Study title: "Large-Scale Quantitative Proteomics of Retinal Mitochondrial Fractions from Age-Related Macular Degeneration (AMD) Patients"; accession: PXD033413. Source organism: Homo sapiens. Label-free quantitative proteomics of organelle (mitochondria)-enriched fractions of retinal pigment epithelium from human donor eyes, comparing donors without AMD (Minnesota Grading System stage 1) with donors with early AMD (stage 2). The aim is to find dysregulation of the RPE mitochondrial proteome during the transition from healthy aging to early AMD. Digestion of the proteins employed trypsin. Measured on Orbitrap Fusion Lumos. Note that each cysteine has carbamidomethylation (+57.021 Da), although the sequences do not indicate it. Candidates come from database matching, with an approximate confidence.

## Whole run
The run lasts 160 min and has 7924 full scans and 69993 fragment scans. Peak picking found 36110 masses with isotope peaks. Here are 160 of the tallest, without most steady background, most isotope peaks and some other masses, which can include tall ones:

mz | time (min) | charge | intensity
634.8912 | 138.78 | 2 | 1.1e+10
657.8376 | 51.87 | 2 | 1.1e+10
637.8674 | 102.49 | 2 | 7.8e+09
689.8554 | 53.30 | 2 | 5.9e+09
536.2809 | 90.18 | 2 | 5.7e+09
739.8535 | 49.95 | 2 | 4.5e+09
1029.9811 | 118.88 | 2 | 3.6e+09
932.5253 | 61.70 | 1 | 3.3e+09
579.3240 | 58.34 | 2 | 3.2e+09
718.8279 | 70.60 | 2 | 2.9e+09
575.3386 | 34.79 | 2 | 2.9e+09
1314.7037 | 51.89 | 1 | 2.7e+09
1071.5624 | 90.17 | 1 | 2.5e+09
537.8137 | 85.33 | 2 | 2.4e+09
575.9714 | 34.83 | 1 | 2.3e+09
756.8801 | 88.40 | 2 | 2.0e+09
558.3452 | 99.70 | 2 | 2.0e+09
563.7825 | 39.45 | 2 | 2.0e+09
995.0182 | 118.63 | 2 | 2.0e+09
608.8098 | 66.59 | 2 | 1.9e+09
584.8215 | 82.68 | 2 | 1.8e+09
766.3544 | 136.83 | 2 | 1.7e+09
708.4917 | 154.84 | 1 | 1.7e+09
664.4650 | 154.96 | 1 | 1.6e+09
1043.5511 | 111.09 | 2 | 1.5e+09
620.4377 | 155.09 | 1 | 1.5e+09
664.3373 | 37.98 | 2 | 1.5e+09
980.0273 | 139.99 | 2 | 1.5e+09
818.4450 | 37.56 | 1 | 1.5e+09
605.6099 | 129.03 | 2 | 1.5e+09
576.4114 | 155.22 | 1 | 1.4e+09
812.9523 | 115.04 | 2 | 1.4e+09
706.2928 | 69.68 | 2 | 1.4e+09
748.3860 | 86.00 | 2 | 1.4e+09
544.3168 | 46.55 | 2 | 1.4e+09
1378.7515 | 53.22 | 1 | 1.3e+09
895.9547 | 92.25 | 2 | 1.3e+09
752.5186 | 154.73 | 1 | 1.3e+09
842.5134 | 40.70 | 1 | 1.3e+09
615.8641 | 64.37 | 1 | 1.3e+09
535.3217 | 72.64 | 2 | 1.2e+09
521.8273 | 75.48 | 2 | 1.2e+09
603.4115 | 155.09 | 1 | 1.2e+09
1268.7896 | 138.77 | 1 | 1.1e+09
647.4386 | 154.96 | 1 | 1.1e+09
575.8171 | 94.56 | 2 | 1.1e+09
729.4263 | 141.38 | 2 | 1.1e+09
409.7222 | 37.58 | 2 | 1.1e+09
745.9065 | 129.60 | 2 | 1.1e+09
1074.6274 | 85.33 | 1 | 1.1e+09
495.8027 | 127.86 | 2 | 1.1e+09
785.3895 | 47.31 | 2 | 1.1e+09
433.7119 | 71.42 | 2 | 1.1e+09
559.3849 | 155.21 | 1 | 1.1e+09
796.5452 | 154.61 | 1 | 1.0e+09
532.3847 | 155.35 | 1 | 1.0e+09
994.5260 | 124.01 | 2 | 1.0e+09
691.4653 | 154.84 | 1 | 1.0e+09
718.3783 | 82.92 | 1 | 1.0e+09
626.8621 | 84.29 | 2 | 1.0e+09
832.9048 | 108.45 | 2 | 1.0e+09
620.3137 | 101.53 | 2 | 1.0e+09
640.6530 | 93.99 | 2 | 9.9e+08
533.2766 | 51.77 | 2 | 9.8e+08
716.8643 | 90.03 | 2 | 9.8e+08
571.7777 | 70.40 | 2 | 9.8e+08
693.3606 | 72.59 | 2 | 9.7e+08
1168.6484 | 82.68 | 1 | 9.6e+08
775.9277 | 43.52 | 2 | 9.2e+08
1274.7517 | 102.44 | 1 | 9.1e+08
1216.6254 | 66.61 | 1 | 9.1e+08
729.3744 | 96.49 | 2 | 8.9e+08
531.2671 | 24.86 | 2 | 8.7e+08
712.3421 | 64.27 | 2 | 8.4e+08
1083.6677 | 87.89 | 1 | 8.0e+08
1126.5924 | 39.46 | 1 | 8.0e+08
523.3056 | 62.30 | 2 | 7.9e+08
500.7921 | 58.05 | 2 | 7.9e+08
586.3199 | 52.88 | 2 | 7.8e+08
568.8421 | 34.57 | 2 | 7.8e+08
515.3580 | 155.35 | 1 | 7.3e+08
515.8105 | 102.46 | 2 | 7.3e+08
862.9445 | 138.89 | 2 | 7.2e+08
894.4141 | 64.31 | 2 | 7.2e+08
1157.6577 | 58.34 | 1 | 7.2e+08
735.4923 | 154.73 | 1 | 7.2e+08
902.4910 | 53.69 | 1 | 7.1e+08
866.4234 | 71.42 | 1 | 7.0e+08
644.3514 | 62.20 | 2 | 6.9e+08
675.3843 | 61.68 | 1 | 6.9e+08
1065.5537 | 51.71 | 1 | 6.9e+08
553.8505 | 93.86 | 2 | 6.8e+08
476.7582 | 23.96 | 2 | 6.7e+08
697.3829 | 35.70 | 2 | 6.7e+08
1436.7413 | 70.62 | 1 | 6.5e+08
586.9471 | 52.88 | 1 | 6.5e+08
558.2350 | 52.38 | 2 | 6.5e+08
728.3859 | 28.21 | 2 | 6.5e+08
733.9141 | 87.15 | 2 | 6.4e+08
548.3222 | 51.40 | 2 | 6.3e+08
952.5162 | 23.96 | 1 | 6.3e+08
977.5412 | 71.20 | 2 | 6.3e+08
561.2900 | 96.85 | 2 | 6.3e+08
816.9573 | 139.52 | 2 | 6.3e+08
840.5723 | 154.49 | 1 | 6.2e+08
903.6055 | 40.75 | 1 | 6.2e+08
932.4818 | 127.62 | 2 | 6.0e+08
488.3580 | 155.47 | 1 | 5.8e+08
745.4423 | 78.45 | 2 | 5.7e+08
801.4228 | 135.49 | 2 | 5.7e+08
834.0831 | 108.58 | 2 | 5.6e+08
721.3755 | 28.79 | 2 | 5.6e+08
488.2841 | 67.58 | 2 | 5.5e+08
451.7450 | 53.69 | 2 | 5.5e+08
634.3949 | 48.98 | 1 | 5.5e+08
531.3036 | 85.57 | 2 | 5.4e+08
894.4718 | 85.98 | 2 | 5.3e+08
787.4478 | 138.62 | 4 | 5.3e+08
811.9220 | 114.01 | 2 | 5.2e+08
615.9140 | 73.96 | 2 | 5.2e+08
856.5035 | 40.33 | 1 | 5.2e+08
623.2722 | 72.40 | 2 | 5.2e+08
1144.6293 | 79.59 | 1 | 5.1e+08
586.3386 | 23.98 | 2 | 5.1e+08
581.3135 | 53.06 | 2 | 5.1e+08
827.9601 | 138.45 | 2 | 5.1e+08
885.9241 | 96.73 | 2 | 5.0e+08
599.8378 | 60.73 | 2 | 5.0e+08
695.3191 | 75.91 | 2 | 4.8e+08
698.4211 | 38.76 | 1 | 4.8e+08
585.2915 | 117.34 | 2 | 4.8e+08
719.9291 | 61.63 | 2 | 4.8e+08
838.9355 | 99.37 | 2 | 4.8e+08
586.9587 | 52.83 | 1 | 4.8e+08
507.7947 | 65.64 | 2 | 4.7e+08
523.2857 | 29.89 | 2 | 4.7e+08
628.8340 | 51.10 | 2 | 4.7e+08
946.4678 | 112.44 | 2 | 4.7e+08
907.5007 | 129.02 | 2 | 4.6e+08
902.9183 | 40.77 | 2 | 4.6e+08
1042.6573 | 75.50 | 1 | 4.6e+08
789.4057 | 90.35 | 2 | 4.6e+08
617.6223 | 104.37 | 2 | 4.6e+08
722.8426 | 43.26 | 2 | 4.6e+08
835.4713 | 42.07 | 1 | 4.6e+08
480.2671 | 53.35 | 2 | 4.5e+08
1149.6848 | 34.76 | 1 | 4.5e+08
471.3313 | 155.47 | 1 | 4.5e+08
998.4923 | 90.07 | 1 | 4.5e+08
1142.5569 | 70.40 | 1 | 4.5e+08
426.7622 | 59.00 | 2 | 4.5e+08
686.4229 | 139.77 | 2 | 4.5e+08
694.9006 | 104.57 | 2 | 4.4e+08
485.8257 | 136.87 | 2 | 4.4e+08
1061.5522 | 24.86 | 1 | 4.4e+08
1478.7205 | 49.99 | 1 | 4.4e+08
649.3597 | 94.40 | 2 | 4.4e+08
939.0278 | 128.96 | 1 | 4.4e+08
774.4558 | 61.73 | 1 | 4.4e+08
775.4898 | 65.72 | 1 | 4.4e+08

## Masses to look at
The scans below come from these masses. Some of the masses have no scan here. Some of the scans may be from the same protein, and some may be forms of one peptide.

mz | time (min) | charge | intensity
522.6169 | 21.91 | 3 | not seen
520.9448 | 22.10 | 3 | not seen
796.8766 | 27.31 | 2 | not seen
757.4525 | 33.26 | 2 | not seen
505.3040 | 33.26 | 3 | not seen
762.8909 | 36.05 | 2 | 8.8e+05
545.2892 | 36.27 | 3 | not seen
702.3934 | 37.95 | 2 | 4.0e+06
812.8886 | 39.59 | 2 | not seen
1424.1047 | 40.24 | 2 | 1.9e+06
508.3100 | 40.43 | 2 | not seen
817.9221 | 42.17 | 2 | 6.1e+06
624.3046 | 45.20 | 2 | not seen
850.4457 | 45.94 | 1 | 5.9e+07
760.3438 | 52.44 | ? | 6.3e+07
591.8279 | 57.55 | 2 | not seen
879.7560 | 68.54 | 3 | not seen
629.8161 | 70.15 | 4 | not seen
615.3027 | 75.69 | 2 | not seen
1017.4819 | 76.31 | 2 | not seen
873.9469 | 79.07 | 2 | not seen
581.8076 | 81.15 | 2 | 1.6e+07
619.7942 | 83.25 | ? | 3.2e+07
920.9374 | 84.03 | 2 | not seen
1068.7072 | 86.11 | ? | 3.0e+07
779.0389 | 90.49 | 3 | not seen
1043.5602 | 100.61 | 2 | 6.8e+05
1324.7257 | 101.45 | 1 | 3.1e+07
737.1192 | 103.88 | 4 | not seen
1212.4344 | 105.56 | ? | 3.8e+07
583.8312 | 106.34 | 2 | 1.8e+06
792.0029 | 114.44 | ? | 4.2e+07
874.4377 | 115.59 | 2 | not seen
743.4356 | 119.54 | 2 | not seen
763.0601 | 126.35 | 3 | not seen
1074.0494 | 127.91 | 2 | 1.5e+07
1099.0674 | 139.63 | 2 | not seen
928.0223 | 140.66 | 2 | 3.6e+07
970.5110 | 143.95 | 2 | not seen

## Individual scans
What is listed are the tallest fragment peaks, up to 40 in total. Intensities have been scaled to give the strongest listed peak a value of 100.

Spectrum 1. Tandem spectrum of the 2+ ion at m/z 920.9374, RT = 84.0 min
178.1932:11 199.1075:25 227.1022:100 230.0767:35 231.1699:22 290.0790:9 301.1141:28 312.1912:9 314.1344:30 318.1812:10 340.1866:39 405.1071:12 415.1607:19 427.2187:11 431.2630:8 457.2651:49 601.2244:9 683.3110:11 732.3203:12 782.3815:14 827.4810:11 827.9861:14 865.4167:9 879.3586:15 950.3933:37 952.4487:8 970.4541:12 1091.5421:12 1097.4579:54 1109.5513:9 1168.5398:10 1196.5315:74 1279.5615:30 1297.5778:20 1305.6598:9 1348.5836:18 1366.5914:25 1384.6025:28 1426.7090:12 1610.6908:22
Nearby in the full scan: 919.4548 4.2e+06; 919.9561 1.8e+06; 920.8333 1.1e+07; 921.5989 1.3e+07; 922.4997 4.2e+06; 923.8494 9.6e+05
Interpreted peaks: 199.11: internal PE-CO | 227.10: internal PE | 230.08: b(2)+ | 231.17: y(2)+ | 301.11: b(3)+ | 314.13: internal SPE | 318.18: internal AFV | 340.19: internal PEI | 415.16: b(4)+ | 427.22: internal SPEI | 457.27: y(4)+ | 683.31: internal PETHAF | 879.36: b(8)+ | 950.39: b(9)+ | 1097.46: b(10)+ | 1168.54: a(11)+ | 1196.53: b(11)+ | 1279.56: b(12)-H2O+ | 1297.58: b(12)+ | 1366.59: b(13)-H2O+ | 1384.60: b(13)+ | 1426.71: y(13)+ | 1610.69: b(15)+
Candidate peptides: {"NDANPETHAFVTSPEIV": "99%"}

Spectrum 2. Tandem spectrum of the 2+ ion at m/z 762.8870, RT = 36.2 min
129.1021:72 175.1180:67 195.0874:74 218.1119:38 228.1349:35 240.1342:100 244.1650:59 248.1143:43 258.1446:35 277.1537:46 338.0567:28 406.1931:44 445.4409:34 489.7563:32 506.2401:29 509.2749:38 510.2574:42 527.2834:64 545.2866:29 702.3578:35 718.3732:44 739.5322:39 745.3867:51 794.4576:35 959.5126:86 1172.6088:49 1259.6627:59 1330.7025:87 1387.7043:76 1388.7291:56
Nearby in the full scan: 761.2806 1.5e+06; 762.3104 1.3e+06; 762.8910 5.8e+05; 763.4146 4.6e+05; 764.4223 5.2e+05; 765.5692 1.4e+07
Interpreted peaks: 175.12: y(1)+ | 195.09: b(2)+ | 248.11: b(3)-H2O+ | 718.37: y(6)+ | 959.51: y(9)+ | 1172.61: y(12)+ | 1259.66: y(13)+ | 1330.70: y(14)+ | 1387.70: y(15)+
Candidate peptides: {"HGASGGVGLAACQIAR": "90%"}

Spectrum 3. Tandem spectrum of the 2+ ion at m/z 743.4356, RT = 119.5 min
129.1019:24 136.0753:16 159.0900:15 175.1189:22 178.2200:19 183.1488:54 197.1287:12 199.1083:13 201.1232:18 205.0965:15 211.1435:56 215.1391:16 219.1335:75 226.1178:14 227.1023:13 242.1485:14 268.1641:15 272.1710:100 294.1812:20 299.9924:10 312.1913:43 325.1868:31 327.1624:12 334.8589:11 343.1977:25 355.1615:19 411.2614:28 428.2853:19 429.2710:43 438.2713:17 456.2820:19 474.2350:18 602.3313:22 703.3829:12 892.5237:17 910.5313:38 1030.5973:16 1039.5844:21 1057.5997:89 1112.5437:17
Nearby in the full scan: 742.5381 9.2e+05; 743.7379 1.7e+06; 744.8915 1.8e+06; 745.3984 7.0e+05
Interpreted peaks: 183.15: internal PL-CO | 197.13: internal LT-H2O | 201.12: y(2)-H2O+ | 211.14: internal PL | 215.14: internal LT | 219.13: y(2)+ | 226.12: internal PQ | 242.15: b(3)+ | 294.18: internal PLT-H2O | 312.19: internal PLT | 325.19: b(4)-H2O+ | 343.20: b(4)+ | 411.26: y(4)-H2O+ | 428.29: a(5)+ | 429.27: y(4)+ | 438.27: b(5)-H2O+ | 456.28: b(5)+ | 474.24: internal PQTF | 892.52: b(9)-H2O+ | 910.53: b(9)+ | 1030.60: y(9)+ | 1039.58: b(10)-H2O+ | 1057.60: b(10)+
Candidate peptides: {"AGLTLKPQTFPLTV": "90%"}

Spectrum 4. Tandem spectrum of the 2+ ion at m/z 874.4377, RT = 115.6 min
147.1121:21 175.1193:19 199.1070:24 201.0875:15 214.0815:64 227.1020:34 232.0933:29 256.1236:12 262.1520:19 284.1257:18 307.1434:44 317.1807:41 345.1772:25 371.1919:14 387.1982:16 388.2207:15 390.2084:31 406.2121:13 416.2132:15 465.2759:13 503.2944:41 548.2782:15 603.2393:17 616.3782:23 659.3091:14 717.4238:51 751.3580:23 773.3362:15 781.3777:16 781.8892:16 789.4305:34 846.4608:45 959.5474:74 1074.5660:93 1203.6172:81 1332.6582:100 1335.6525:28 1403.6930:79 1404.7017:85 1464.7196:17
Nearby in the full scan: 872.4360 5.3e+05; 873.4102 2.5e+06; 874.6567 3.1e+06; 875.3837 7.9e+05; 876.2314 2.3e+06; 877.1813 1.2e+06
Interpreted peaks: 175.12: y(1)+ | 201.09: internal AE | 214.08: b(3)-H2O+ | 232.09: b(3)+ | 262.15: y(2)+ | 317.18: a(4)+ | 345.18: b(4)+ | 371.19: internal GLAE | 388.22: a(5)+ | 390.21: y(3)+ | 416.21: b(5)+ | 503.29: y(4)+ | 616.38: y(5)+ | 717.42: y(6)+ | 846.46: y(7)+ | 959.55: y(8)+ | 1074.57: y(9)+ | 1203.62: y(10)+ | 1332.66: y(11)+ | 1403.69: y(12)+ | 1404.70: y(12)+ 13C
Candidate peptides: {"SSGLAEEDLETLLQSR": "99%"}

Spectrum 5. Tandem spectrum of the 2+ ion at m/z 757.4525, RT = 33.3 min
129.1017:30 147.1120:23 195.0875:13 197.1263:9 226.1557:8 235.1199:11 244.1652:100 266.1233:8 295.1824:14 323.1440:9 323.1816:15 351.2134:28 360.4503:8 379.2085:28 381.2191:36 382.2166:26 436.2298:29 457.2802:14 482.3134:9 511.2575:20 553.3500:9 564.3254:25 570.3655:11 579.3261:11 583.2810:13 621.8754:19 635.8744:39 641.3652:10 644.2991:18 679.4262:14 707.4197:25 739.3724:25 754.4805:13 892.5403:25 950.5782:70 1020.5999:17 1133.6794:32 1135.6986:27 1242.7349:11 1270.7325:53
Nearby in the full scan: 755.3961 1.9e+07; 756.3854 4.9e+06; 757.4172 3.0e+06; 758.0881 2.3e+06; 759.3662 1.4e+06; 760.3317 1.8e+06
Interpreted peaks: 129.10: y(1)-H2O+ | 147.11: y(1)+ | 195.09: internal HG | 197.13: internal PV | 226.16: y(2)-H2O+ | 235.12: internal HP | 244.17: y(2)+ | 266.12: internal GAH | 323.14: internal GAHG | 323.18: internal HGK | 351.21: a(4)+ | 379.21: b(4)+ | 381.22: y(3)+ | 436.23: b(5)+ | 457.28: internal PVIF | 564.33: b(6)+ | 570.37: internal PVIFL | 635.87: b(12)++ | 707.42: internal PVIFLH | 950.58: y(8)+ | 1020.60: b(10)+ | 1133.68: b(11)+ | 1135.70: y(10)+ | 1270.73: b(12)+
Candidate peptides: {"IGAHGKPVIFLHPK": "99%"}

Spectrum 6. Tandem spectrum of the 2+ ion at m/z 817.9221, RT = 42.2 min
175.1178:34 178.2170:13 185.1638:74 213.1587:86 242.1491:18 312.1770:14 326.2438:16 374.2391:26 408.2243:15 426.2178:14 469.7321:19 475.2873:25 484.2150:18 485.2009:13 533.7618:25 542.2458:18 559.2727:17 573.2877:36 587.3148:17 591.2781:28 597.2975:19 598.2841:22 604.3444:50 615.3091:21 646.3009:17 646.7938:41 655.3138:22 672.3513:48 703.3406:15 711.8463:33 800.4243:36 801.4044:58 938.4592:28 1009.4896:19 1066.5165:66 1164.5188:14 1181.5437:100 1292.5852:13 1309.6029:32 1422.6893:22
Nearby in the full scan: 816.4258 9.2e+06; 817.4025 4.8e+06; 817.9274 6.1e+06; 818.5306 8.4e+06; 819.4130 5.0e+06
Interpreted peaks: 175.12: y(1)+ | 185.16: a(2)+ | 213.16: b(2)+ | 242.15: internal LQ | 312.18: y(2)+ | 326.24: b(3)+ | 426.22: y(3)+ | 469.73: y(7)++ | 533.76: y(9)++ | 573.29: y(4)+ | 591.28: y(10)++ | 646.30: y(11)-H2O++ | 646.79: y(11)-NH3++ | 672.35: y(5)+ | 711.85: y(12)++ | 801.40: y(6)+ | 938.46: y(7)+ | 1009.49: y(8)+ | 1066.52: y(9)+ | 1164.52: y(10)-NH3+ | 1181.54: y(10)+ | 1292.59: y(11)-NH3+ | 1309.60: y(11)+ | 1422.69: y(12)+
Candidate peptides: {"IVLQN(deam)GAHEVFNHR": "99%"}

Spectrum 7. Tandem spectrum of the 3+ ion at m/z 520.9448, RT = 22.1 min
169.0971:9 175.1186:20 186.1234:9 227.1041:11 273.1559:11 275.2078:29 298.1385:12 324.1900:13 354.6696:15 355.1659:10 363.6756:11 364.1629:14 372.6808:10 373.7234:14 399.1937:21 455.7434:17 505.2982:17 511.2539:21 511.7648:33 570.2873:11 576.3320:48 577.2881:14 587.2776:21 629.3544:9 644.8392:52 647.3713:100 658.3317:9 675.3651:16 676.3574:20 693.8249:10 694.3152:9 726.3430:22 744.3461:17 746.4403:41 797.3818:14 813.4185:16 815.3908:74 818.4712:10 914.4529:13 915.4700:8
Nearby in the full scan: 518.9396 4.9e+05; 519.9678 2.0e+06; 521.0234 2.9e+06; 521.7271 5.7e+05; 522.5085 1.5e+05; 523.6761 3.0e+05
Interpreted peaks: 324.19: y(6)++ | 373.72: y(7)++ | 399.19: b(6)-H2O++ | 647.37: y(6)+ | 658.33: b(11)++ | 746.44: y(7)+ | 797.38: b(6)-H2O+ | 815.39: b(6)+ | 914.45: b(7)+
Candidate peptides: {"KFHCELVNSLSVK": "90%"}

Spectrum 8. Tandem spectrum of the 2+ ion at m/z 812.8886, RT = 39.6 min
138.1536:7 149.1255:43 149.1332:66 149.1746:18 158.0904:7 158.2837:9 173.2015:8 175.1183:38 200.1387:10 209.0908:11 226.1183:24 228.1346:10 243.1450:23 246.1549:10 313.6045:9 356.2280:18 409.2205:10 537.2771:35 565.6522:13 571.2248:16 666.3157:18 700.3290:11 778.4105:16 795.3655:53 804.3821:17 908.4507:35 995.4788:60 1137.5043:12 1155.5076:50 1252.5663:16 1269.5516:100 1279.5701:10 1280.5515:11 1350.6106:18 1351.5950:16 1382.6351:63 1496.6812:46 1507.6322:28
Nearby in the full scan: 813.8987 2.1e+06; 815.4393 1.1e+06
Interpreted peaks: 158.09: y(1)-NH3+ | 175.12: y(1)+ | 200.14: internal NI-CO | 226.12: b(2)-NH3+ | 228.13: internal NI | 243.15: b(2)+ | 356.23: b(3)+ | 537.28: y(4)+ | 666.32: y(5)+ | 795.37: y(6)+ | 804.38: parent-NH3++ | 908.45: y(7)+ | 995.48: y(8)+ | 1137.50: y(9)-H2O+ | 1155.51: y(9)+ | 1269.55: y(10)+ | 1382.64: y(11)+ | 1496.68: y(12)+
Candidate peptides: {"KNINCSIEESFQR": "99%"}

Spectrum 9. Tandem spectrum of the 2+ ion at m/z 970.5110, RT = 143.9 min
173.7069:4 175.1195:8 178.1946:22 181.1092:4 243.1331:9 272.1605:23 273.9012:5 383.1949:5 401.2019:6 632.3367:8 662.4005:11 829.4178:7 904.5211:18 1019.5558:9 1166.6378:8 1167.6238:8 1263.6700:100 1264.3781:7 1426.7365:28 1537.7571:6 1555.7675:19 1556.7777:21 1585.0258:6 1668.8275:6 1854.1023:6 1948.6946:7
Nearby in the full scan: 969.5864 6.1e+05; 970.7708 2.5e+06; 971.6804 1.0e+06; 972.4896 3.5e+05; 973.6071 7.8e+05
Interpreted peaks: 175.12: y(1)+ | 243.13: internal IE | 272.16: b(3)+ | 632.34: y(10)++ | 662.40: y(5)+ | 904.52: y(7)+ | 1019.56: y(8)+ | 1166.64: y(9)+ | 1263.67: y(10)+ | 1426.74: y(11)+ | 1537.76: y(12)-H2O+ | 1555.77: y(12)+ | 1556.78: y(12)+ 13C
Candidate peptides: {"TGIIEYPFDLENIIFR": "99%"}

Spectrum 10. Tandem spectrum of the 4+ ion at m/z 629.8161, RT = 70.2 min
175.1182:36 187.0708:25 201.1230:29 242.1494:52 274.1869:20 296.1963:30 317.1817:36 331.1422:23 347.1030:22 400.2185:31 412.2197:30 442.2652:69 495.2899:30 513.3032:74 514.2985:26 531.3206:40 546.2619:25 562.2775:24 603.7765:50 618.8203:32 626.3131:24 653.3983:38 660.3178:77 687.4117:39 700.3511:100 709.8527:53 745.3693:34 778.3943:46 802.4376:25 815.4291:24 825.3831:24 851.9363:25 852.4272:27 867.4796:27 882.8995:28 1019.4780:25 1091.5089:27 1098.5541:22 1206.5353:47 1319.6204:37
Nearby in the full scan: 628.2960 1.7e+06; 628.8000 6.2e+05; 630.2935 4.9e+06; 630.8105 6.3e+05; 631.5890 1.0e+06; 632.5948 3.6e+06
Interpreted peaks: 201.12: internal SL | 242.15: internal VAA | 331.14: internal CAV | 347.10: internal DCA | 412.22: internal PSLN | 514.30: y(5)-NH3+ | 531.32: y(5)+ | 546.26: y(10)++ | 603.78: y(11)++ | 626.31: internal PSLNVD | 653.40: b(6)+ | 660.32: y(12)++ | 687.41: y(7)+ | 709.85: y(13)++ | 745.37: y(14)++ | 802.44: y(8)+ | 825.38: y(15)++ | 867.48: b(8)+ | 882.90: y(16)++ | 1091.51: y(10)+ | 1098.55: b(10)+ | 1206.54: y(11)+ | 1319.62: y(12)+
Candidate peptides: {"KIPSLNVDCAVLDCEDGVAANKK": "99%"}

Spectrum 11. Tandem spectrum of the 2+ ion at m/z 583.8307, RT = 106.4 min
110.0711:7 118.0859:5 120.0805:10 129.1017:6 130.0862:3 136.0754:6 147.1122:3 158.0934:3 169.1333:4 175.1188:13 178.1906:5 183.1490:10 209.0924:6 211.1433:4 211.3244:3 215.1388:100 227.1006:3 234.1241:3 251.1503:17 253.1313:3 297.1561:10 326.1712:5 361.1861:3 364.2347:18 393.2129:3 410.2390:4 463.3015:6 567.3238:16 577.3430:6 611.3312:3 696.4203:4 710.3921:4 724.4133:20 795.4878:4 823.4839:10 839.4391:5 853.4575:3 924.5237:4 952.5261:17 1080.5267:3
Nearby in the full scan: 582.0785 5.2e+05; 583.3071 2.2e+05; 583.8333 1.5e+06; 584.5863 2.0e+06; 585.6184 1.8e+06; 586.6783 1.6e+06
Interpreted peaks: 110.07: immonium H | 118.09: y(1)+ | 120.08: immonium F | 209.09: internal EP-H2O | 215.14: y(2)+ | 227.10: internal EP | 251.15: b(2)+ | 326.17: y(3)-H2O+ | 361.19: internal VNF | 364.23: b(3)+ | 463.30: b(4)+ | 577.34: b(5)+ | 696.42: a(6)+ | 724.41: b(6)+ | 795.49: a(7)+ | 823.48: b(7)+ | 924.52: a(8)+ | 952.53: b(8)+
Candidate peptides: {"LHLVNFVEPV": "99%"}

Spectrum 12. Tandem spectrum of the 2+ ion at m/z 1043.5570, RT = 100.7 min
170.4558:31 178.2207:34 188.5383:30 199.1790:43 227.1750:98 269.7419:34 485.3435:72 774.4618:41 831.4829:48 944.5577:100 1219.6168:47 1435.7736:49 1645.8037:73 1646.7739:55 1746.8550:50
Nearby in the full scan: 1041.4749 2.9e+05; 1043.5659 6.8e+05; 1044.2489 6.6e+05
Interpreted peaks: 199.18: a(2)+ | 227.18: b(2)+ | 485.34: y(4)+ | 944.56: y(9)+ | 1645.80: y(15)+ | 1746.86: y(16)+
Candidate peptides: {"LLLTDDQDEVLGGMTPLKK": "90%"}

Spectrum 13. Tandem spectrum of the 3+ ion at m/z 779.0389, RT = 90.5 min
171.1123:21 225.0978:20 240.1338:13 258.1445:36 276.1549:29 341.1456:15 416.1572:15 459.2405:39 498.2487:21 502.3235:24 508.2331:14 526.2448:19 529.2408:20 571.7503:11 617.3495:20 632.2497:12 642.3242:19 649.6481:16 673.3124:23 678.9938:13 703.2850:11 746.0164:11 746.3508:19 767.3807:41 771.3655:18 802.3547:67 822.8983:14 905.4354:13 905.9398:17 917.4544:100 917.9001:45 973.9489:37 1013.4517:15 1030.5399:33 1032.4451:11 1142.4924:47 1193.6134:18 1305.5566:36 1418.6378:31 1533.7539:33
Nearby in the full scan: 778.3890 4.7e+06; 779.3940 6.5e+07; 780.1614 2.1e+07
Interpreted peaks: 171.11: b(2)+ | 225.10: internal SH | 258.14: y(2)-H2O+ | 276.15: y(2)+ | 341.15: internal EPN | 416.16: internal HYD | 459.24: y(7)++ | 498.25: a(5)+ | 502.32: y(4)+ | 508.23: b(5)-H2O+ | 526.24: b(5)+ | 529.24: internal IHYD | 571.75: b(10)++ | 617.35: y(5)+ | 673.31: b(6)+ | 746.02: y(18)+++ | 746.35: y(18)+++ 13C | 767.38: y(12)++ | 802.35: b(7)+ | 822.90: y(13)-H2O++ | 905.44: y(14)++ | 905.94: y(14)++ 13C | 973.95: b(16)++ | 1013.45: b(9)+ | 1142.49: b(10)+ | 1193.61: y(9)+ | 1305.56: b(11)+ | 1418.64: b(12)+ | 1533.75: y(12)+
Candidate peptides: {"VAMSHFEPNEYIHYDLLEK": "99%"}

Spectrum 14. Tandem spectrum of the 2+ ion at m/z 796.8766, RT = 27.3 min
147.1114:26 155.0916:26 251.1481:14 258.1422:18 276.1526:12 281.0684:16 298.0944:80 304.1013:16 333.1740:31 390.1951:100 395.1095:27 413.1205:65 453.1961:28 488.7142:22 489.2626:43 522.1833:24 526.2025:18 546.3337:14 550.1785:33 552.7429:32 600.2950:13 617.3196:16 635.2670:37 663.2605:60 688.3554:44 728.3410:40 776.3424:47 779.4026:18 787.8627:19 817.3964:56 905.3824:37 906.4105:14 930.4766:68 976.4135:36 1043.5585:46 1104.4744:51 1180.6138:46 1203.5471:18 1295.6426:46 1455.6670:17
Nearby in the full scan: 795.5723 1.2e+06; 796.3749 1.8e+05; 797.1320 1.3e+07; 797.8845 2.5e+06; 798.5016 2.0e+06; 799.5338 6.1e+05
Interpreted peaks: 147.11: y(1)+ | 251.15: internal HL | 258.14: y(2)-H2O+ | 276.15: y(2)+ | 298.09: b(2)+ | 333.17: y(3)+ | 390.20: y(4)+ | 395.11: b(3)-H2O+ | 413.12: b(3)+ | 453.20: b(7)++ | 488.71: b(8)++ | 489.26: y(5)+ | 522.18: a(4)+ | 526.20: internal CDHL | 550.18: b(4)+ | 552.74: b(9)++ | 600.30: y(6)-NH3+ | 617.32: y(6)+ | 635.27: a(5)+ | 663.26: b(5)+ | 688.36: y(7)+ | 728.34: y(13)++ | 776.34: b(6)+ | 787.86: parent-H2O++ | 817.40: y(8)+ | 905.38: b(7)+ | 930.48: y(9)+ | 976.41: b(8)+ | 1043.56: y(10)+ | 1104.47: b(9)+ | 1180.61: y(11)+ | 1203.55: b(10)+ | 1295.64: y(12)+ | 1455.67: y(13)+
Candidate peptides: {"HCDHLIEAQVGGEK": "99%"}

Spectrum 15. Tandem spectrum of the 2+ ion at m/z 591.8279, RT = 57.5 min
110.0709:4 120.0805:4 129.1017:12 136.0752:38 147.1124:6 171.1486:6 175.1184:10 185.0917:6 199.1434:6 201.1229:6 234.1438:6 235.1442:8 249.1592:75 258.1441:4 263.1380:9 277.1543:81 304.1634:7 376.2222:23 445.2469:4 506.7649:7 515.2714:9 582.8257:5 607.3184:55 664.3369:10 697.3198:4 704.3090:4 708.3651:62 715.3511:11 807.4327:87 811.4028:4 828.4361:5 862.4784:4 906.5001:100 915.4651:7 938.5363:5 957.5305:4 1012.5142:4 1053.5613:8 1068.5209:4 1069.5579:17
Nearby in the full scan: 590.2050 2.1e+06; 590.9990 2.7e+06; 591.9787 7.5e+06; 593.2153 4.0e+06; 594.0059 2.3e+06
Interpreted peaks: 136.08: immonium Y | 171.15: internal VV-CO | 175.12: y(1)+ | 199.14: internal VV | 201.12: internal VT | 235.14: internal YV-CO | 249.16: a(2)+ | 263.14: internal YV | 277.15: b(2)+ | 304.16: y(5)++ | 376.22: b(3)+ | 582.83: parent-H2O++ | 607.32: y(5)+ | 708.37: y(6)+ | 807.43: y(7)+ | 906.50: y(8)+ | 1069.56: y(9)+
Candidate peptides: {"IYVVTPTYAR": "99%"}

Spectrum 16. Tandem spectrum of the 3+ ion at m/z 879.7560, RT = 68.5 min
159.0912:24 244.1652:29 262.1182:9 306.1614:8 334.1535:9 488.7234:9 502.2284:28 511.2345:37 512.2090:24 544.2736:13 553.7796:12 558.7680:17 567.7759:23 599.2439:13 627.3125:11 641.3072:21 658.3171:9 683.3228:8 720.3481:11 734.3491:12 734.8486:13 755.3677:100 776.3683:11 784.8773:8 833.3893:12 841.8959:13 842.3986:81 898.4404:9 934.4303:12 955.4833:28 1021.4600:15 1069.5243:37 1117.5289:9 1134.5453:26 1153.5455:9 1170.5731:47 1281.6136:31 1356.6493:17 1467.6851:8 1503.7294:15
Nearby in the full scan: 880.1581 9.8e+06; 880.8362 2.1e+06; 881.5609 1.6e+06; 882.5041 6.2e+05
Interpreted peaks: 159.09: immonium W | 244.17: y(2)+ | 262.12: b(2)+ | 306.16: internal FW-CO | 334.15: internal FW | 502.23: b(10)-H2O++ | 511.23: b(10)++ | 512.21: internal PNGGGE | 544.27: y(6)+ | 558.77: b(11)-H2O++ | 567.78: b(11)++ | 641.31: b(12)++ | 658.32: y(7)+ | 683.32: b(7)+ | 734.35: b(13)++ | 734.85: b(13)++ 13C | 755.37: y(8)+ | 776.37: b(14)-NH3++ | 784.88: b(14)++ | 833.39: b(15)-NH3++ | 841.90: b(15)++ | 842.40: y(9)+ | 898.44: b(16)++ | 934.43: b(9)+ | 955.48: y(10)+ | 1021.46: b(10)+ | 1069.52: y(11)+ | 1117.53: b(11)-NH3+ | 1134.55: b(11)+ | 1153.55: y(12)-NH3+ | 1170.57: y(12)+ | 1281.61: b(12)+ | 1356.65: y(13)+ | 1467.69: b(13)+ | 1503.73: y(14)+
Candidate peptides: {"FNGGGHINHSIFWTNLSPNGGGEPK": "99%"}

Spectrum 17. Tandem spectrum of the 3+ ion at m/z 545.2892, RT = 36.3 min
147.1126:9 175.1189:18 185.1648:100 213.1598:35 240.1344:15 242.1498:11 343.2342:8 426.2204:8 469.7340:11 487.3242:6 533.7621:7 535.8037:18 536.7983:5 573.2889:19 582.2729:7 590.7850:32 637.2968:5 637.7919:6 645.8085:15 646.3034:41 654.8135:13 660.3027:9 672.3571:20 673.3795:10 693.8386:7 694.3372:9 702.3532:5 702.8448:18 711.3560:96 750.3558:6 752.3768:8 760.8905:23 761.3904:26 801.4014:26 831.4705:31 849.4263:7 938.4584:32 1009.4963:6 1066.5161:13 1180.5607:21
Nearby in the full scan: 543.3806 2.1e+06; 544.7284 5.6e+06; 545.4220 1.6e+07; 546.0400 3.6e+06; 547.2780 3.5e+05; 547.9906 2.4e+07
Relative to scan 6, this peptide measures about 0.98 Da lighter. Shared peaks include scan 6's y(4)+, y(5)+, y(6)+, y(7)+, y(7)++, y(8)+, y(9)+ and y(9)++. Shifted by that mass, divided by the ion's charge: scan 6's y(10)+ to 1180.56, y(10)++ to 590.79, y(12)++ to 711.36.
Interpreted peaks: 175.12: y(1)+ | 185.16: a(2)+ | 213.16: b(2)+ | 242.15: internal LQ | 426.22: y(3)+ | 469.73: y(7)++ | 533.76: y(9)++ | 573.29: y(4)+ | 582.27: y(10)-NH3++ | 590.79: y(10)++ | 645.81: y(11)-H2O++ | 646.30: y(11)-NH3++ | 654.81: y(11)++ | 672.36: y(5)+ | 702.35: y(12)-H2O++ | 702.84: y(12)-NH3++ | 711.36: y(12)++ | 752.38: y(13)-NH3++ | 760.89: y(13)++ | 761.39: y(13)++ 13C | 801.40: y(6)+ | 938.46: y(7)+ | 1009.50: y(8)+ | 1066.52: y(9)+ | 1180.56: y(10)+
Candidate peptides: {"IVLQNGAHEVFNHR": "99%"}

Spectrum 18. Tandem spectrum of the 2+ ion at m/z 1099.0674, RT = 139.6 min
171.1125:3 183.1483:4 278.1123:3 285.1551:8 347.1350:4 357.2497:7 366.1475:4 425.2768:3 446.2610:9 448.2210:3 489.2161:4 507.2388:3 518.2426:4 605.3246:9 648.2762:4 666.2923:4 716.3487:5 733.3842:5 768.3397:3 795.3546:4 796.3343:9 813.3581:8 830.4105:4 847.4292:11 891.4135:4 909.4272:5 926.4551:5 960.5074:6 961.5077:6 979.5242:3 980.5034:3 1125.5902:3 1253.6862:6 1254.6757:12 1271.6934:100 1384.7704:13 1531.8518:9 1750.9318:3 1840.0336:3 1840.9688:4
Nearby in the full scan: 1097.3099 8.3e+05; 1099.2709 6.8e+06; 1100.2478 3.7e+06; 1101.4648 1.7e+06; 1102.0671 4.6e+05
Interpreted peaks: 171.11: b(2)+ | 278.11: internal NY | 285.16: b(3)+ | 366.15: internal SMF | 425.28: internal IPTL | 448.22: b(4)+ | 605.32: y(6)+ | 648.28: b(6)-H2O+ | 666.29: b(6)+ | 716.35: y(7)-NH3+ | 733.38: y(7)+ | 795.35: b(7)-H2O+ | 796.33: b(7)-NH3+ | 813.36: b(7)+ | 830.41: y(8)-NH3+ | 847.43: y(8)+ | 909.43: b(8)-NH3+ | 926.46: b(8)+ | 960.51: y(9)+ | 961.51: y(9)+ 13C | 1253.69: y(12)-H2O+ | 1254.68: y(12)-NH3+ | 1271.69: y(12)+ | 1384.77: y(13)+ | 1531.85: y(14)+
Candidate peptides: {"GLNYSMFIPTLLNQGTTAQK": "99%"}

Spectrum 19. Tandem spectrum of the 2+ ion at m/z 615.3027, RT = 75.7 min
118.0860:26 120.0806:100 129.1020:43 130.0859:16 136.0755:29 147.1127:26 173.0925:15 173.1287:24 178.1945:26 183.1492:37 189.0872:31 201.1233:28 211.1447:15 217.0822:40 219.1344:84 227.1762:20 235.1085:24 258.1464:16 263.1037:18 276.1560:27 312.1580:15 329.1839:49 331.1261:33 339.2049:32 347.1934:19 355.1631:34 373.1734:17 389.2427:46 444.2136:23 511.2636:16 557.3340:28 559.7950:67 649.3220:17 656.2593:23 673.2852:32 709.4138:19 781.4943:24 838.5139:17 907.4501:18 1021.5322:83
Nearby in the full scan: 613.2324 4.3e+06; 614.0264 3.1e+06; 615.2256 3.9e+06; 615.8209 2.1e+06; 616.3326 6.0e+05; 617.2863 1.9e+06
Interpreted peaks: 118.09: y(1)+ | 189.09: a(2)+ | 201.12: y(2)-H2O+ | 217.08: b(2)+ | 219.13: y(2)+ | 329.18: y(3)-H2O+ | 331.13: b(3)+ | 339.20: internal PIQ | 347.19: y(3)+ | 444.21: b(4)+ | 557.33: y(5)+ | 656.26: b(6)-NH3+ | 673.29: b(6)+
Candidate peptides: {"SENLDNPIQTV": "99%"}

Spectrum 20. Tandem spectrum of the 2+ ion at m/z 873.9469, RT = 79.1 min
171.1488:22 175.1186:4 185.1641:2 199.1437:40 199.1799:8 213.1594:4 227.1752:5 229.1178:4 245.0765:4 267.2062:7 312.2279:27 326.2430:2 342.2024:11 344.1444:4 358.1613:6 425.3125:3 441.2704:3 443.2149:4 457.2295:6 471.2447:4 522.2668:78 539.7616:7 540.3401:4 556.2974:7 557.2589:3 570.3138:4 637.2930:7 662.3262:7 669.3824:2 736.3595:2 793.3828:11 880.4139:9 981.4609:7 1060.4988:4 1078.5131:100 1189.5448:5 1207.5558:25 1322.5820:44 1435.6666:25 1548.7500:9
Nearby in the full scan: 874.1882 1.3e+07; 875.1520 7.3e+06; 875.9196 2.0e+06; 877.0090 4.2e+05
Interpreted peaks: 171.15: a(2)+ | 175.12: y(1)+ | 185.16: internal VI-CO | 199.14: b(2)+ | 199.18: internal IL-CO | 213.16: internal VI | 227.18: internal IL | 229.12: internal LD | 245.08: internal DE | 312.23: b(3)+ | 326.24: internal VIL | 342.20: internal ILD | 358.16: internal LDE | 425.31: b(4)+ | 441.27: internal VILD | 471.24: internal ILDE | 522.27: y(4)+ | 539.76: y(10)++ | 540.34: b(5)+ | 557.26: internal PTSGVD | 637.29: y(5)+ | 669.38: b(6)+ | 736.36: y(6)+ | 793.38: y(7)+ | 880.41: y(8)+ | 981.46: y(9)+ | 1060.50: y(10)-H2O+ | 1078.51: y(10)+ | 1189.54: y(11)-H2O+ | 1207.56: y(11)+ | 1322.58: y(12)+ | 1435.67: y(13)+ | 1548.75: y(14)+
Candidate peptides: {"VVILDEPTSGVDPYSR": "99%"}

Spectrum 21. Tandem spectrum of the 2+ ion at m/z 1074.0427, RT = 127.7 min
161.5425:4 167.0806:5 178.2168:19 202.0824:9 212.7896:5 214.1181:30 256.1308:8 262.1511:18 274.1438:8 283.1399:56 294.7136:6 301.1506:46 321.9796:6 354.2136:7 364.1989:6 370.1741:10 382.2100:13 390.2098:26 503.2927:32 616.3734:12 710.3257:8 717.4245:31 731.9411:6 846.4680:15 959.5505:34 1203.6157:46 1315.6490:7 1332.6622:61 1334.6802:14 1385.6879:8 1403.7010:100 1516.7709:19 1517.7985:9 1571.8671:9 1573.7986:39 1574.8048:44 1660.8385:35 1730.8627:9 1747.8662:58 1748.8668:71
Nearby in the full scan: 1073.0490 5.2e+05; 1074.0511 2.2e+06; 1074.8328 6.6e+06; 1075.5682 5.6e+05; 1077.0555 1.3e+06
Compared with scan 4, this peptide measures about 399.21 Da heavier. Shared peaks include that scan's y(4)+, y(5)+, y(6)+, y(7)+, y(8)+, y(10)+, y(11)+ and y(12)+.
Interpreted peaks: 202.08: internal NS | 214.12: b(2)+ | 262.15: y(2)+ | 283.14: b(3)-H2O+ | 301.15: b(3)+ | 382.21: b(4)-H2O+ | 390.21: y(3)+ | 503.29: y(4)+ | 616.37: y(5)+ | 717.42: y(6)+ | 846.47: y(7)+ | 959.55: y(8)+ | 1203.62: y(10)+ | 1332.66: y(11)+ | 1385.69: y(12)-H2O+ | 1403.70: y(12)+ | 1516.77: y(13)+ | 1573.80: y(14)+ | 1574.80: y(14)+ 13C | 1660.84: y(15)+ | 1747.87: y(16)+ | 1748.87: y(16)+ 13C
Candidate peptides: {"VNSVSSGLAEEDLETLLQSR": "99%"}

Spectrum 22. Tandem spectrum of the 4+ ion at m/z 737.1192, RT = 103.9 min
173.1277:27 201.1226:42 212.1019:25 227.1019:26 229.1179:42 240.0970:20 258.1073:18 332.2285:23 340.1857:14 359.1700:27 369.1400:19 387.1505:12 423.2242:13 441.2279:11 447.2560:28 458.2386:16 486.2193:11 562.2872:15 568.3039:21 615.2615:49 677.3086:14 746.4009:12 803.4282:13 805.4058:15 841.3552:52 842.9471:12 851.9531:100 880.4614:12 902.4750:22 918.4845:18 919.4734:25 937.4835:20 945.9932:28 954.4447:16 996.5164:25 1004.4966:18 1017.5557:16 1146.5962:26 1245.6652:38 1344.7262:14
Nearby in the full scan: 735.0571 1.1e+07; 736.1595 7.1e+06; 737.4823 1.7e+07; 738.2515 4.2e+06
Interpreted peaks: 201.12: a(2)+ | 212.10: internal PN | 227.10: internal EP | 229.12: b(2)+ | 240.10: internal EQ-H2O | 258.11: internal EQ | 332.23: y(3)+ | 340.19: internal PEL | 359.17: internal PNF | 369.14: internal EEQ-H2O | 387.15: internal EEQ | 447.26: y(4)+ | 458.24: internal PNFV | 486.22: b(4)+ | 562.29: y(5)+ | 568.30: y(15)+++ | 615.26: b(5)+ | 677.31: y(6)+ | 746.40: y(13)++ | 803.43: y(14)++ | 805.41: y(7)+ | 841.36: b(7)+ | 842.95: y(15)-H2O++ | 851.95: y(15)++ | 902.48: y(16)++ | 918.48: y(8)+ | 937.48: y(17)-NH3++ | 945.99: y(17)++ | 954.44: b(8)+ | 996.52: y(18)++ | 1017.56: y(9)+ | 1146.60: y(10)+ | 1245.67: y(11)+ | 1344.73: y(12)+
Candidate peptides: {"VEEQEPELTSTPNFVVEVIKN(deam)DDGKK": "98%"}

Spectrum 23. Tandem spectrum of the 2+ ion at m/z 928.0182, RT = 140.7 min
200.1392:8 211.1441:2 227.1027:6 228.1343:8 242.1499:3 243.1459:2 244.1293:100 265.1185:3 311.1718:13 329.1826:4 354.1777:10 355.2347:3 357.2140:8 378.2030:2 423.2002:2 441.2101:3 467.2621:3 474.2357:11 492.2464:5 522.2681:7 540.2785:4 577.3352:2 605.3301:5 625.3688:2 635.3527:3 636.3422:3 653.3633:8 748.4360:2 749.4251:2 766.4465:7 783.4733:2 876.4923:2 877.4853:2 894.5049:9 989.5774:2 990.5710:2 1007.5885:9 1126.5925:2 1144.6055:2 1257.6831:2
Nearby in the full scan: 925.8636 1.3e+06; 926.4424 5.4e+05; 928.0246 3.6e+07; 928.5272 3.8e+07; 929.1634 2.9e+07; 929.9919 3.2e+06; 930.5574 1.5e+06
Interpreted peaks: 200.14: a(2)+ | 211.14: internal LP | 227.10: y(2)-NH3+ | 228.13: b(2)+ | 242.15: internal LQ | 244.13: y(2)+ | 265.12: internal TY | 311.17: b(3)-H2O+ | 329.18: b(3)+ | 354.18: internal PAGQ | 355.23: internal LLQ | 357.21: y(3)+ | 378.20: internal ITY | 441.21: internal PAGQS | 467.26: y(4)-H2O+ | 474.24: b(4)-H2O+ | 492.25: b(4)+ | 540.28: internal PAGQSV | 577.34: a(5)+ | 605.33: b(5)+ | 1007.59: y(9)-H2O+ | 1126.59: b(11)-H2O+ | 1144.61: b(11)+ | 1257.68: b(12)+
Candidate peptides: {"NITYLPAGQSVLLQLPQ": "99%"}

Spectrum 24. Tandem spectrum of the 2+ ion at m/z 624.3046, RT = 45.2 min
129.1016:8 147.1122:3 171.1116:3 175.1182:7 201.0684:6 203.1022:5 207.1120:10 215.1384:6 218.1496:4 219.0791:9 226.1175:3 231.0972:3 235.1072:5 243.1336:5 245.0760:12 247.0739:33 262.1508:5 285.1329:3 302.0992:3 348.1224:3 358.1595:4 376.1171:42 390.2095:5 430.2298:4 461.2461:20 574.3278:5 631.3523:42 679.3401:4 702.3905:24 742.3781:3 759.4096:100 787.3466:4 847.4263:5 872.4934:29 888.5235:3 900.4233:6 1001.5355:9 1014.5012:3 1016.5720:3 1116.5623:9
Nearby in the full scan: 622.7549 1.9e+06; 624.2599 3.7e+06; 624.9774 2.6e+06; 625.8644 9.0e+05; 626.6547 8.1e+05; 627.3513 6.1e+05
Interpreted peaks: 171.11: internal LG | 175.12: y(1)+ | 215.14: internal EL-CO | 219.08: a(2)+ | 243.13: internal EL | 245.08: internal DE | 247.07: b(2)+ | 262.15: y(2)+ | 348.12: a(3)+ | 358.16: internal DEL | 376.12: b(3)+ | 390.21: y(3)+ | 461.25: y(4)+ | 574.33: y(5)+ | 631.35: y(6)+ | 702.39: y(7)+ | 742.38: y(8)-NH3+ | 759.41: y(8)+ | 872.49: y(9)+ | 1001.54: y(10)+ | 1116.56: y(11)+
Candidate peptides: {"MDELGAGIAQSR": "99%"}

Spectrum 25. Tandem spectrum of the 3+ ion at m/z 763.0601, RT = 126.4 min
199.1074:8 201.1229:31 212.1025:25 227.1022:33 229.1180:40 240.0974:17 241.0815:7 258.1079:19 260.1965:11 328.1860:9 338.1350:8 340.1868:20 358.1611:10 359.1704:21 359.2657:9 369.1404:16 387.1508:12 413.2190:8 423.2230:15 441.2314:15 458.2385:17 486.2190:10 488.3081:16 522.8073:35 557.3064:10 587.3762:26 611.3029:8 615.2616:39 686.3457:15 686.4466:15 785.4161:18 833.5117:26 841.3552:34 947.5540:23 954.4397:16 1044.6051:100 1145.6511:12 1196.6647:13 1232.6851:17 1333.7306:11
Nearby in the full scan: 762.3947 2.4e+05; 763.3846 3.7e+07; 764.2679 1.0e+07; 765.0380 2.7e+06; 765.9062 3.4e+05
Against scan 22, the neutral mass is about 658.29 Da lighter. Shared peaks include scan 22's b(2)+, b(4)+, b(5)+, b(7)+ and b(8)+. Moved by the same mass: scan 22's y(8)+ to 260.20 (y(2)+ here), y(9)+ to 359.27 (y(3)+ here), y(10)+ to 488.31 (y(4)+ here), y(11)+ to 587.38 (y(5)+ here), y(12)+ to 686.45 (y(6)+ here).
Interpreted peaks: 199.11: internal TP | 201.12: a(2)+ | 212.10: internal PN | 227.10: internal EP | 229.12: b(2)+ | 240.10: internal EQ-H2O | 258.11: internal EQ | 260.20: y(2)+ | 328.19: internal VVE | 340.19: internal PEL | 358.16: b(3)+ | 359.17: internal PNF | 359.27: y(3)+ | 369.14: internal EEQ-H2O | 387.15: internal EEQ | 441.23: internal PELT | 458.24: internal PNFV | 486.22: b(4)+ | 488.31: y(4)+ | 522.81: y(9)++ | 557.31: internal PNFVV | 587.38: y(5)+ | 615.26: b(5)+ | 686.35: internal PNFVVE | 686.45: y(6)+ | 833.51: y(7)+ | 841.36: b(7)+ | 947.55: y(8)+ | 954.44: b(8)+ | 1044.61: y(9)+ | 1145.65: y(10)+ | 1232.69: y(11)+ | 1333.73: y(12)+
Candidate peptides: {"VEEQEPELTSTPNFVVEVIK": "99%"}

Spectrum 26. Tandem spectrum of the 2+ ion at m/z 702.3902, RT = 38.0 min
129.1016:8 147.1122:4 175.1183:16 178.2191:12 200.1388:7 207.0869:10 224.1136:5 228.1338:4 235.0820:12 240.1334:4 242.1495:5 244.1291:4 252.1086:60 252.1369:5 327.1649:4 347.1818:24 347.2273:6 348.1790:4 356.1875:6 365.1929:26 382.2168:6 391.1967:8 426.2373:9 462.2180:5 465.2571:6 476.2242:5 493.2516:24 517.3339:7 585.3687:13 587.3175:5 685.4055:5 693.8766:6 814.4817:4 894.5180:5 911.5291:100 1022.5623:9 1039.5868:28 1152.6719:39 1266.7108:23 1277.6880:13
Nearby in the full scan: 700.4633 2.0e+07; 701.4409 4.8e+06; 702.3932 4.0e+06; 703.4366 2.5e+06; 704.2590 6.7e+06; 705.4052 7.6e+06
Interpreted peaks: 175.12: y(1)+ | 200.14: internal NL-CO | 224.11: a(2)+ | 228.13: internal NL | 235.08: b(2)-NH3+ | 242.15: internal LQ | 252.11: b(2)+ | 327.16: internal QPT | 347.18: b(3)-H2O+ | 365.19: b(3)+ | 426.24: internal QPSL | 465.26: a(4)+ | 476.22: b(4)-NH3+ | 493.25: b(4)+ | 585.37: y(5)+ | 693.88: parent-NH3++ | 814.48: y(7)+ | 911.53: y(8)+ | 1022.56: y(9)-NH3+ | 1039.59: y(9)+ | 1152.67: y(10)+ | 1266.71: y(11)+
Candidate peptides: {"HNLQPTQPSLIR": "99%"}

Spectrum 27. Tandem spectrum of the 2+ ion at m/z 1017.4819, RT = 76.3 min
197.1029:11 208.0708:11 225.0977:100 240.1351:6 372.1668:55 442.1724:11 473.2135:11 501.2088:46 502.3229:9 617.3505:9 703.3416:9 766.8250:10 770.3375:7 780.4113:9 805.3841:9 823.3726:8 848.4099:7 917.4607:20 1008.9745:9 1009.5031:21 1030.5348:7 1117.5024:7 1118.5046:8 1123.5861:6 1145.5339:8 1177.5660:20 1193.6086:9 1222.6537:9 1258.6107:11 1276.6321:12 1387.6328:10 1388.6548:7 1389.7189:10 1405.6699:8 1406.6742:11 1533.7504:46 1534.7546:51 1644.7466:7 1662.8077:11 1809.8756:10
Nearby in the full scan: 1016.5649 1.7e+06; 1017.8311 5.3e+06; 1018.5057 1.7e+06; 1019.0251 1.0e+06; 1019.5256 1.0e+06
Against scan 13, this peptide measures about 301.15 Da lighter. Recurring here: that scan's y(4)+, y(5)+, y(9)+ and y(12)+. Shifted by that mass, divided by the ion's charge: scan 13's b(5)+ to 225.10 (b(2)+ here), b(6)+ to 372.17 (b(3)+ here), b(7)+ to 501.21 (b(4)+ here), b(12)+ to 1117.50 (b(9)+ here), b(16)++ to 823.37 (b(13)++ here).
Interpreted peaks: 197.10: a(2)+ | 225.10: b(2)+ | 372.17: b(3)+ | 473.21: a(4)+ | 501.21: b(4)+ | 502.32: y(4)+ | 617.35: y(5)+ | 766.83: b(12)++ | 780.41: y(6)+ | 823.37: b(13)++ | 917.46: y(7)+ | 1008.97: parent-NH3++ | 1117.50: b(9)+ | 1118.50: b(9)+ 13C | 1193.61: y(9)+ | 1533.75: y(12)+ | 1534.75: y(12)+ 13C | 1662.81: y(13)+ | 1809.88: y(14)+
Candidate peptides: {"SHFEPNEYIHYDLLEK": "99%"}

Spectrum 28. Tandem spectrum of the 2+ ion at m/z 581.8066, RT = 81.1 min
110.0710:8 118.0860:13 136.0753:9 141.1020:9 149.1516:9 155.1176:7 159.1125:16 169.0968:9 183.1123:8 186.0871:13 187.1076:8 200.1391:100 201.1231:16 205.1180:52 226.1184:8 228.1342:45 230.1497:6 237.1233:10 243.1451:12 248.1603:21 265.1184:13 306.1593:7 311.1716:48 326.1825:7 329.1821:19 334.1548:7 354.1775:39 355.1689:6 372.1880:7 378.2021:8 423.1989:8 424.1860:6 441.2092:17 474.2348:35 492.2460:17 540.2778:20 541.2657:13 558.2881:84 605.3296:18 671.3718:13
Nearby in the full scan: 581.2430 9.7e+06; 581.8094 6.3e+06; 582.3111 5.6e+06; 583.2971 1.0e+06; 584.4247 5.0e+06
Compared with scan 23, the neutral mass is about 692.42 Da lighter. The peaks in common include that scan's b(2)+, b(3)+, b(4)+ and b(5)+.
Interpreted peaks: 118.09: y(1)+ | 136.08: immonium Y | 141.10: internal PA-CO | 169.10: internal PA | 186.09: internal GQ | 187.11: y(2)-H2O+ | 200.14: a(2)+ | 205.12: y(2)+ | 226.12: internal PAG | 228.13: b(2)+ | 237.12: internal TY-CO | 265.12: internal TY | 311.17: b(3)-H2O+ | 329.18: b(3)+ | 354.18: internal PAGQ | 372.19: y(4)-H2O+ | 378.20: internal ITY | 441.21: internal PAGQS | 474.23: b(4)-H2O+ | 492.25: b(4)+ | 540.28: y(6)-H2O+ | 541.27: y(6)-NH3+ | 558.29: y(6)+ | 605.33: b(5)+ | 671.37: y(7)+
Candidate peptides: {"NITYLPAGQSV": "99%"}

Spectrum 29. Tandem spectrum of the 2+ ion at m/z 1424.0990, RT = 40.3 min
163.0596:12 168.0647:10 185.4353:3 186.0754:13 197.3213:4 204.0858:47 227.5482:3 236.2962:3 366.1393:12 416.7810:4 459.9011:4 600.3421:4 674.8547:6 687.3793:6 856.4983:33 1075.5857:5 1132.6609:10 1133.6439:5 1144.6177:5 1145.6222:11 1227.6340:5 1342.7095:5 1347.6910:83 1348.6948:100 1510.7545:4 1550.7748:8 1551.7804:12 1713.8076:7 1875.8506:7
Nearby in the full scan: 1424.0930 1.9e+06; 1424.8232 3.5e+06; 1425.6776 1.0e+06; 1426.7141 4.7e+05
Interpreted peaks: 168.06: HexNAc-2H2O | 186.08: HexNAc-H2O | 204.09: HexNAc | 366.14: HexHexNAc | 600.34: y(6)+ | 687.38: y(7)+ | 1144.62: Y0+ | 1347.69: Y1+ | 1348.69: Y1+ 13C | 1550.77: Y2+ | 1551.78: Y2+ 13C
Candidate peptides: {"IMN(HexNAc2Hex8)VSGGPITR": "90%"}

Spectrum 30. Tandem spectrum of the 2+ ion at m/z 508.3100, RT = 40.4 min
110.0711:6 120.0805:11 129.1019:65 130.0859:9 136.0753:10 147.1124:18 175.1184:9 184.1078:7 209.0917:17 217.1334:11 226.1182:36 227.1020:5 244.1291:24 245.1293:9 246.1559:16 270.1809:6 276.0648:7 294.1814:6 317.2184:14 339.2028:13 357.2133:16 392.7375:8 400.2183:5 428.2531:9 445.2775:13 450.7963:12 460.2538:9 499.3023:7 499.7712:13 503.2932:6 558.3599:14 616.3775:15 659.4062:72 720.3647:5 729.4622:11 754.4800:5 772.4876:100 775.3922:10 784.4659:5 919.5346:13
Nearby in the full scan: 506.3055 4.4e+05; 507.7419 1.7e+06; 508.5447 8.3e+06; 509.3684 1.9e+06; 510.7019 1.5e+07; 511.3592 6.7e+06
Interpreted peaks: 129.10: y(1)-H2O+ | 130.09: y(1)-NH3+ | 147.11: y(1)+ | 226.12: b(2)-H2O+ | 227.10: b(2)-NH3+ | 244.13: b(2)+ | 317.22: y(3)+ | 339.20: b(3)-H2O+ | 357.21: b(3)+ | 400.22: internal TIQG | 428.25: y(4)-NH3+ | 445.28: y(4)+ | 450.80: y(8)++ | 499.30: parent-H2O++ | 558.36: y(5)+ | 659.41: y(6)+ | 754.48: y(7)-H2O+ | 772.49: y(7)+
Candidate peptides: {"DKLTIQGLK": "99%"}

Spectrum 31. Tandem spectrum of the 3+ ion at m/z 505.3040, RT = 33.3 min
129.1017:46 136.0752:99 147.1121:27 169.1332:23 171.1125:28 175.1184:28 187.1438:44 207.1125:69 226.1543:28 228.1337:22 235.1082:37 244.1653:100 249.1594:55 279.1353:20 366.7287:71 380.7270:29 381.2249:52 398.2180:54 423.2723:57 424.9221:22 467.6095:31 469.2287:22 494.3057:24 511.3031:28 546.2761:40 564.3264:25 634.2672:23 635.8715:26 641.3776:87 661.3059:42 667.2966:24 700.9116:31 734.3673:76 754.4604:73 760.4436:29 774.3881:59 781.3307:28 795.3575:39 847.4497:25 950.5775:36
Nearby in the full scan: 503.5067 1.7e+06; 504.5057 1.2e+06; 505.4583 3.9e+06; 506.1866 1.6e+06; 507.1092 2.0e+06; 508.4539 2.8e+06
Same neutral mass as scan 5, in a different charge state and at about the same time. Recurring here: that scan's b(6)+, b(12)++, y(1)+, y(2)+, y(3)+ and y(8)+.
Interpreted peaks: 129.10: y(1)-H2O+ | 147.11: y(1)+ | 171.11: b(2)+ | 226.15: y(2)-H2O+ | 244.17: y(2)+ | 380.73: b(8)++ | 381.22: y(3)+ | 398.22: internal FLH | 424.92: y(11)+++ | 467.61: y(13)+++ | 494.31: y(4)+ | 511.30: internal IFLH | 564.33: b(6)+ | 635.87: b(12)++ | 641.38: y(5)+ | 700.91: y(13)++ | 754.46: y(6)+ | 760.44: b(8)+ | 950.58: y(8)+
Candidate peptides: {"IGAHGKPVIFLHPK": "99%"}

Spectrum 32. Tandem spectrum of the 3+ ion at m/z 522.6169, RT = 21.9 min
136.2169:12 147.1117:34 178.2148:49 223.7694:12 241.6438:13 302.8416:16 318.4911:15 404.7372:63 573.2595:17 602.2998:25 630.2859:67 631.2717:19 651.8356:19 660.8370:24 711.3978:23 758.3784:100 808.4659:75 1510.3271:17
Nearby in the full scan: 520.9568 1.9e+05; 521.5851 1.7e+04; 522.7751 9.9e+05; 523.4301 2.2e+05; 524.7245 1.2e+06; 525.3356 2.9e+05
Interpreted peaks: 147.11: y(1)+ | 404.74: y(8)++ | 573.26: b(5)+ | 630.29: b(6)+ | 651.84: b(13)-H2O++ | 660.84: b(13)++ | 758.38: b(7)+ | 808.47: y(8)+
Candidate peptides: {"AREESGKPGAHVTVK": "90%"}

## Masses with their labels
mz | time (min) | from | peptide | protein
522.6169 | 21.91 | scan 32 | AREESGKPGAHVTVK | HNRNPA2B1
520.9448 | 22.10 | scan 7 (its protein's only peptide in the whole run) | KFHCELVNSLSVK | ZBTB18 (rests on one peptide)
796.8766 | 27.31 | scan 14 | HCDHLIEAQVGGEK | ACO2
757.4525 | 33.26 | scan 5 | IGAHGKPVIFLHPK | MCEE
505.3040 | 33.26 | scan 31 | IGAHGKPVIFLHPK | MCEE
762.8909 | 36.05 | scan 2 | HGASGGVGLAACQIAR | CRYZ
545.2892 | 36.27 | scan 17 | IVLQNGAHEVFNHR | CRYZ
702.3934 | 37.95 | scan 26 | HNLQPTQPSLIR | MRPL39
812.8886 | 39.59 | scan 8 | KNINCSIEESFQR | HMGCL
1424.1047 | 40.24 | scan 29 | IMN(HexNAc2Hex8)VSGGPITR | ABCA4
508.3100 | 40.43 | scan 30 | DKLTIQGLK | ACO2
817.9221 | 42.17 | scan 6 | IVLQN(deam)GAHEVFNHR | CRYZ
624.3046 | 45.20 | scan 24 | MDELGAGIAQSR | TRIM47
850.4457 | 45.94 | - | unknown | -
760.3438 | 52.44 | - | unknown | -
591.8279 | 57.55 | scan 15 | IYVVTPTYAR | B3GAT3
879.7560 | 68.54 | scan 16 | FNGGGHINHSIFWTNLSPNGGGEPK | SOD2
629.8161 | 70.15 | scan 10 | KIPSLNVDCAVLDCEDGVAANKK | CLYBL
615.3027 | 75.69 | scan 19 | SENLDNPIQTV | NOMO2 (or a close relative)
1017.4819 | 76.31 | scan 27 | SHFEPNEYIHYDLLEK | ACO2
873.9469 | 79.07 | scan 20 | VVILDEPTSGVDPYSR | ABCA4
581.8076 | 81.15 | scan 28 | NITYLPAGQSV | PHB1
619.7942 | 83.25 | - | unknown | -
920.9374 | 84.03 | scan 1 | NDANPETHAFVTSPEIV | ACO2
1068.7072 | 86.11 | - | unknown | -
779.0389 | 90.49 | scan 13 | VAMSHFEPNEYIHYDLLEK | ACO2
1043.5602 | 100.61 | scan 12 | LLLTDDQDEVLGGMTPLKK | GNS
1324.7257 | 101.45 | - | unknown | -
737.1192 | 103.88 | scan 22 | VEEQEPELTSTPNFVVEVIKN(deam)DDGKK | C1QBP
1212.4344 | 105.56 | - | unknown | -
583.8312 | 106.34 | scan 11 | LHLVNFVEPV | ACOX1
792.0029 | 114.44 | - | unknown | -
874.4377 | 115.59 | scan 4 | SSGLAEEDLETLLQSR | CLYBL
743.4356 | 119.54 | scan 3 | AGLTLKPQTFPLTV | NOMO2 (or a close relative)
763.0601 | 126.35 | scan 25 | VEEQEPELTSTPNFVVEVIK | C1QBP
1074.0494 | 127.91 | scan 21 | VNSVSSGLAEEDLETLLQSR | CLYBL
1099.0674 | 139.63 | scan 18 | GLNYSMFIPTLLNQGTTAQK | ACOX1
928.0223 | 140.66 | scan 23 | NITYLPAGQSVLLQLPQ | PHB1
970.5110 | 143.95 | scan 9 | TGIIEYPFDLENIIFR | GNA11 (or a close relative)

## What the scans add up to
- Scans 1, 13, 14, 27 and 30: 5 peptides of Aconitate hydratase, mitochondrial (ACO2, Q99798). These scans cover residues 32-50, 125-138, 480-496 and 722-730 of its 780 residues.
- Scans 2, 6 and 17: 2 peptides of Quinone oxidoreductase (CRYZ, Q08257). These scans cover residues 155-170 and 188-201 of its 329 residues.
- Scans 3 and 19: 2 peptides of BOS complex subunit NOMO2 (NOMO2, Q5JPE7). These scans cover residues 475-488 and 1080-1090 of its 1267 residues. Each could also come from a close relative.
- Scans 4, 10 and 21: 3 peptides of Citramalyl-CoA lyase, mitochondrial (CLYBL, Q8N0X4). These scans cover residues 61-83 and 108-127 of its 340 residues.
- Scans 11 and 18: 2 peptides of Peroxisomal acyl-coenzyme A oxidase 1 (ACOX1, Q15067). These scans cover residues 91-120 of its 660 residues.
- Scans 20 and 29: 2 peptides of Retinal-specific phospholipid-transporting ATPase ABCA4 (ABCA4, P78363). These scans cover residues 1082-1097 and 1586-1596 of its 2273 residues.
- Scans 22 and 25: 2 peptides of Complement component 1 Q subcomponent-binding protein, mitochondrial (C1QBP, Q07021). These scans cover residues 155-180 of its 282 residues.
- Scans 23 and 28: 2 peptides of Prohibitin 1 (PHB1, P35232). These scans cover residues 256-272 of its 272 residues.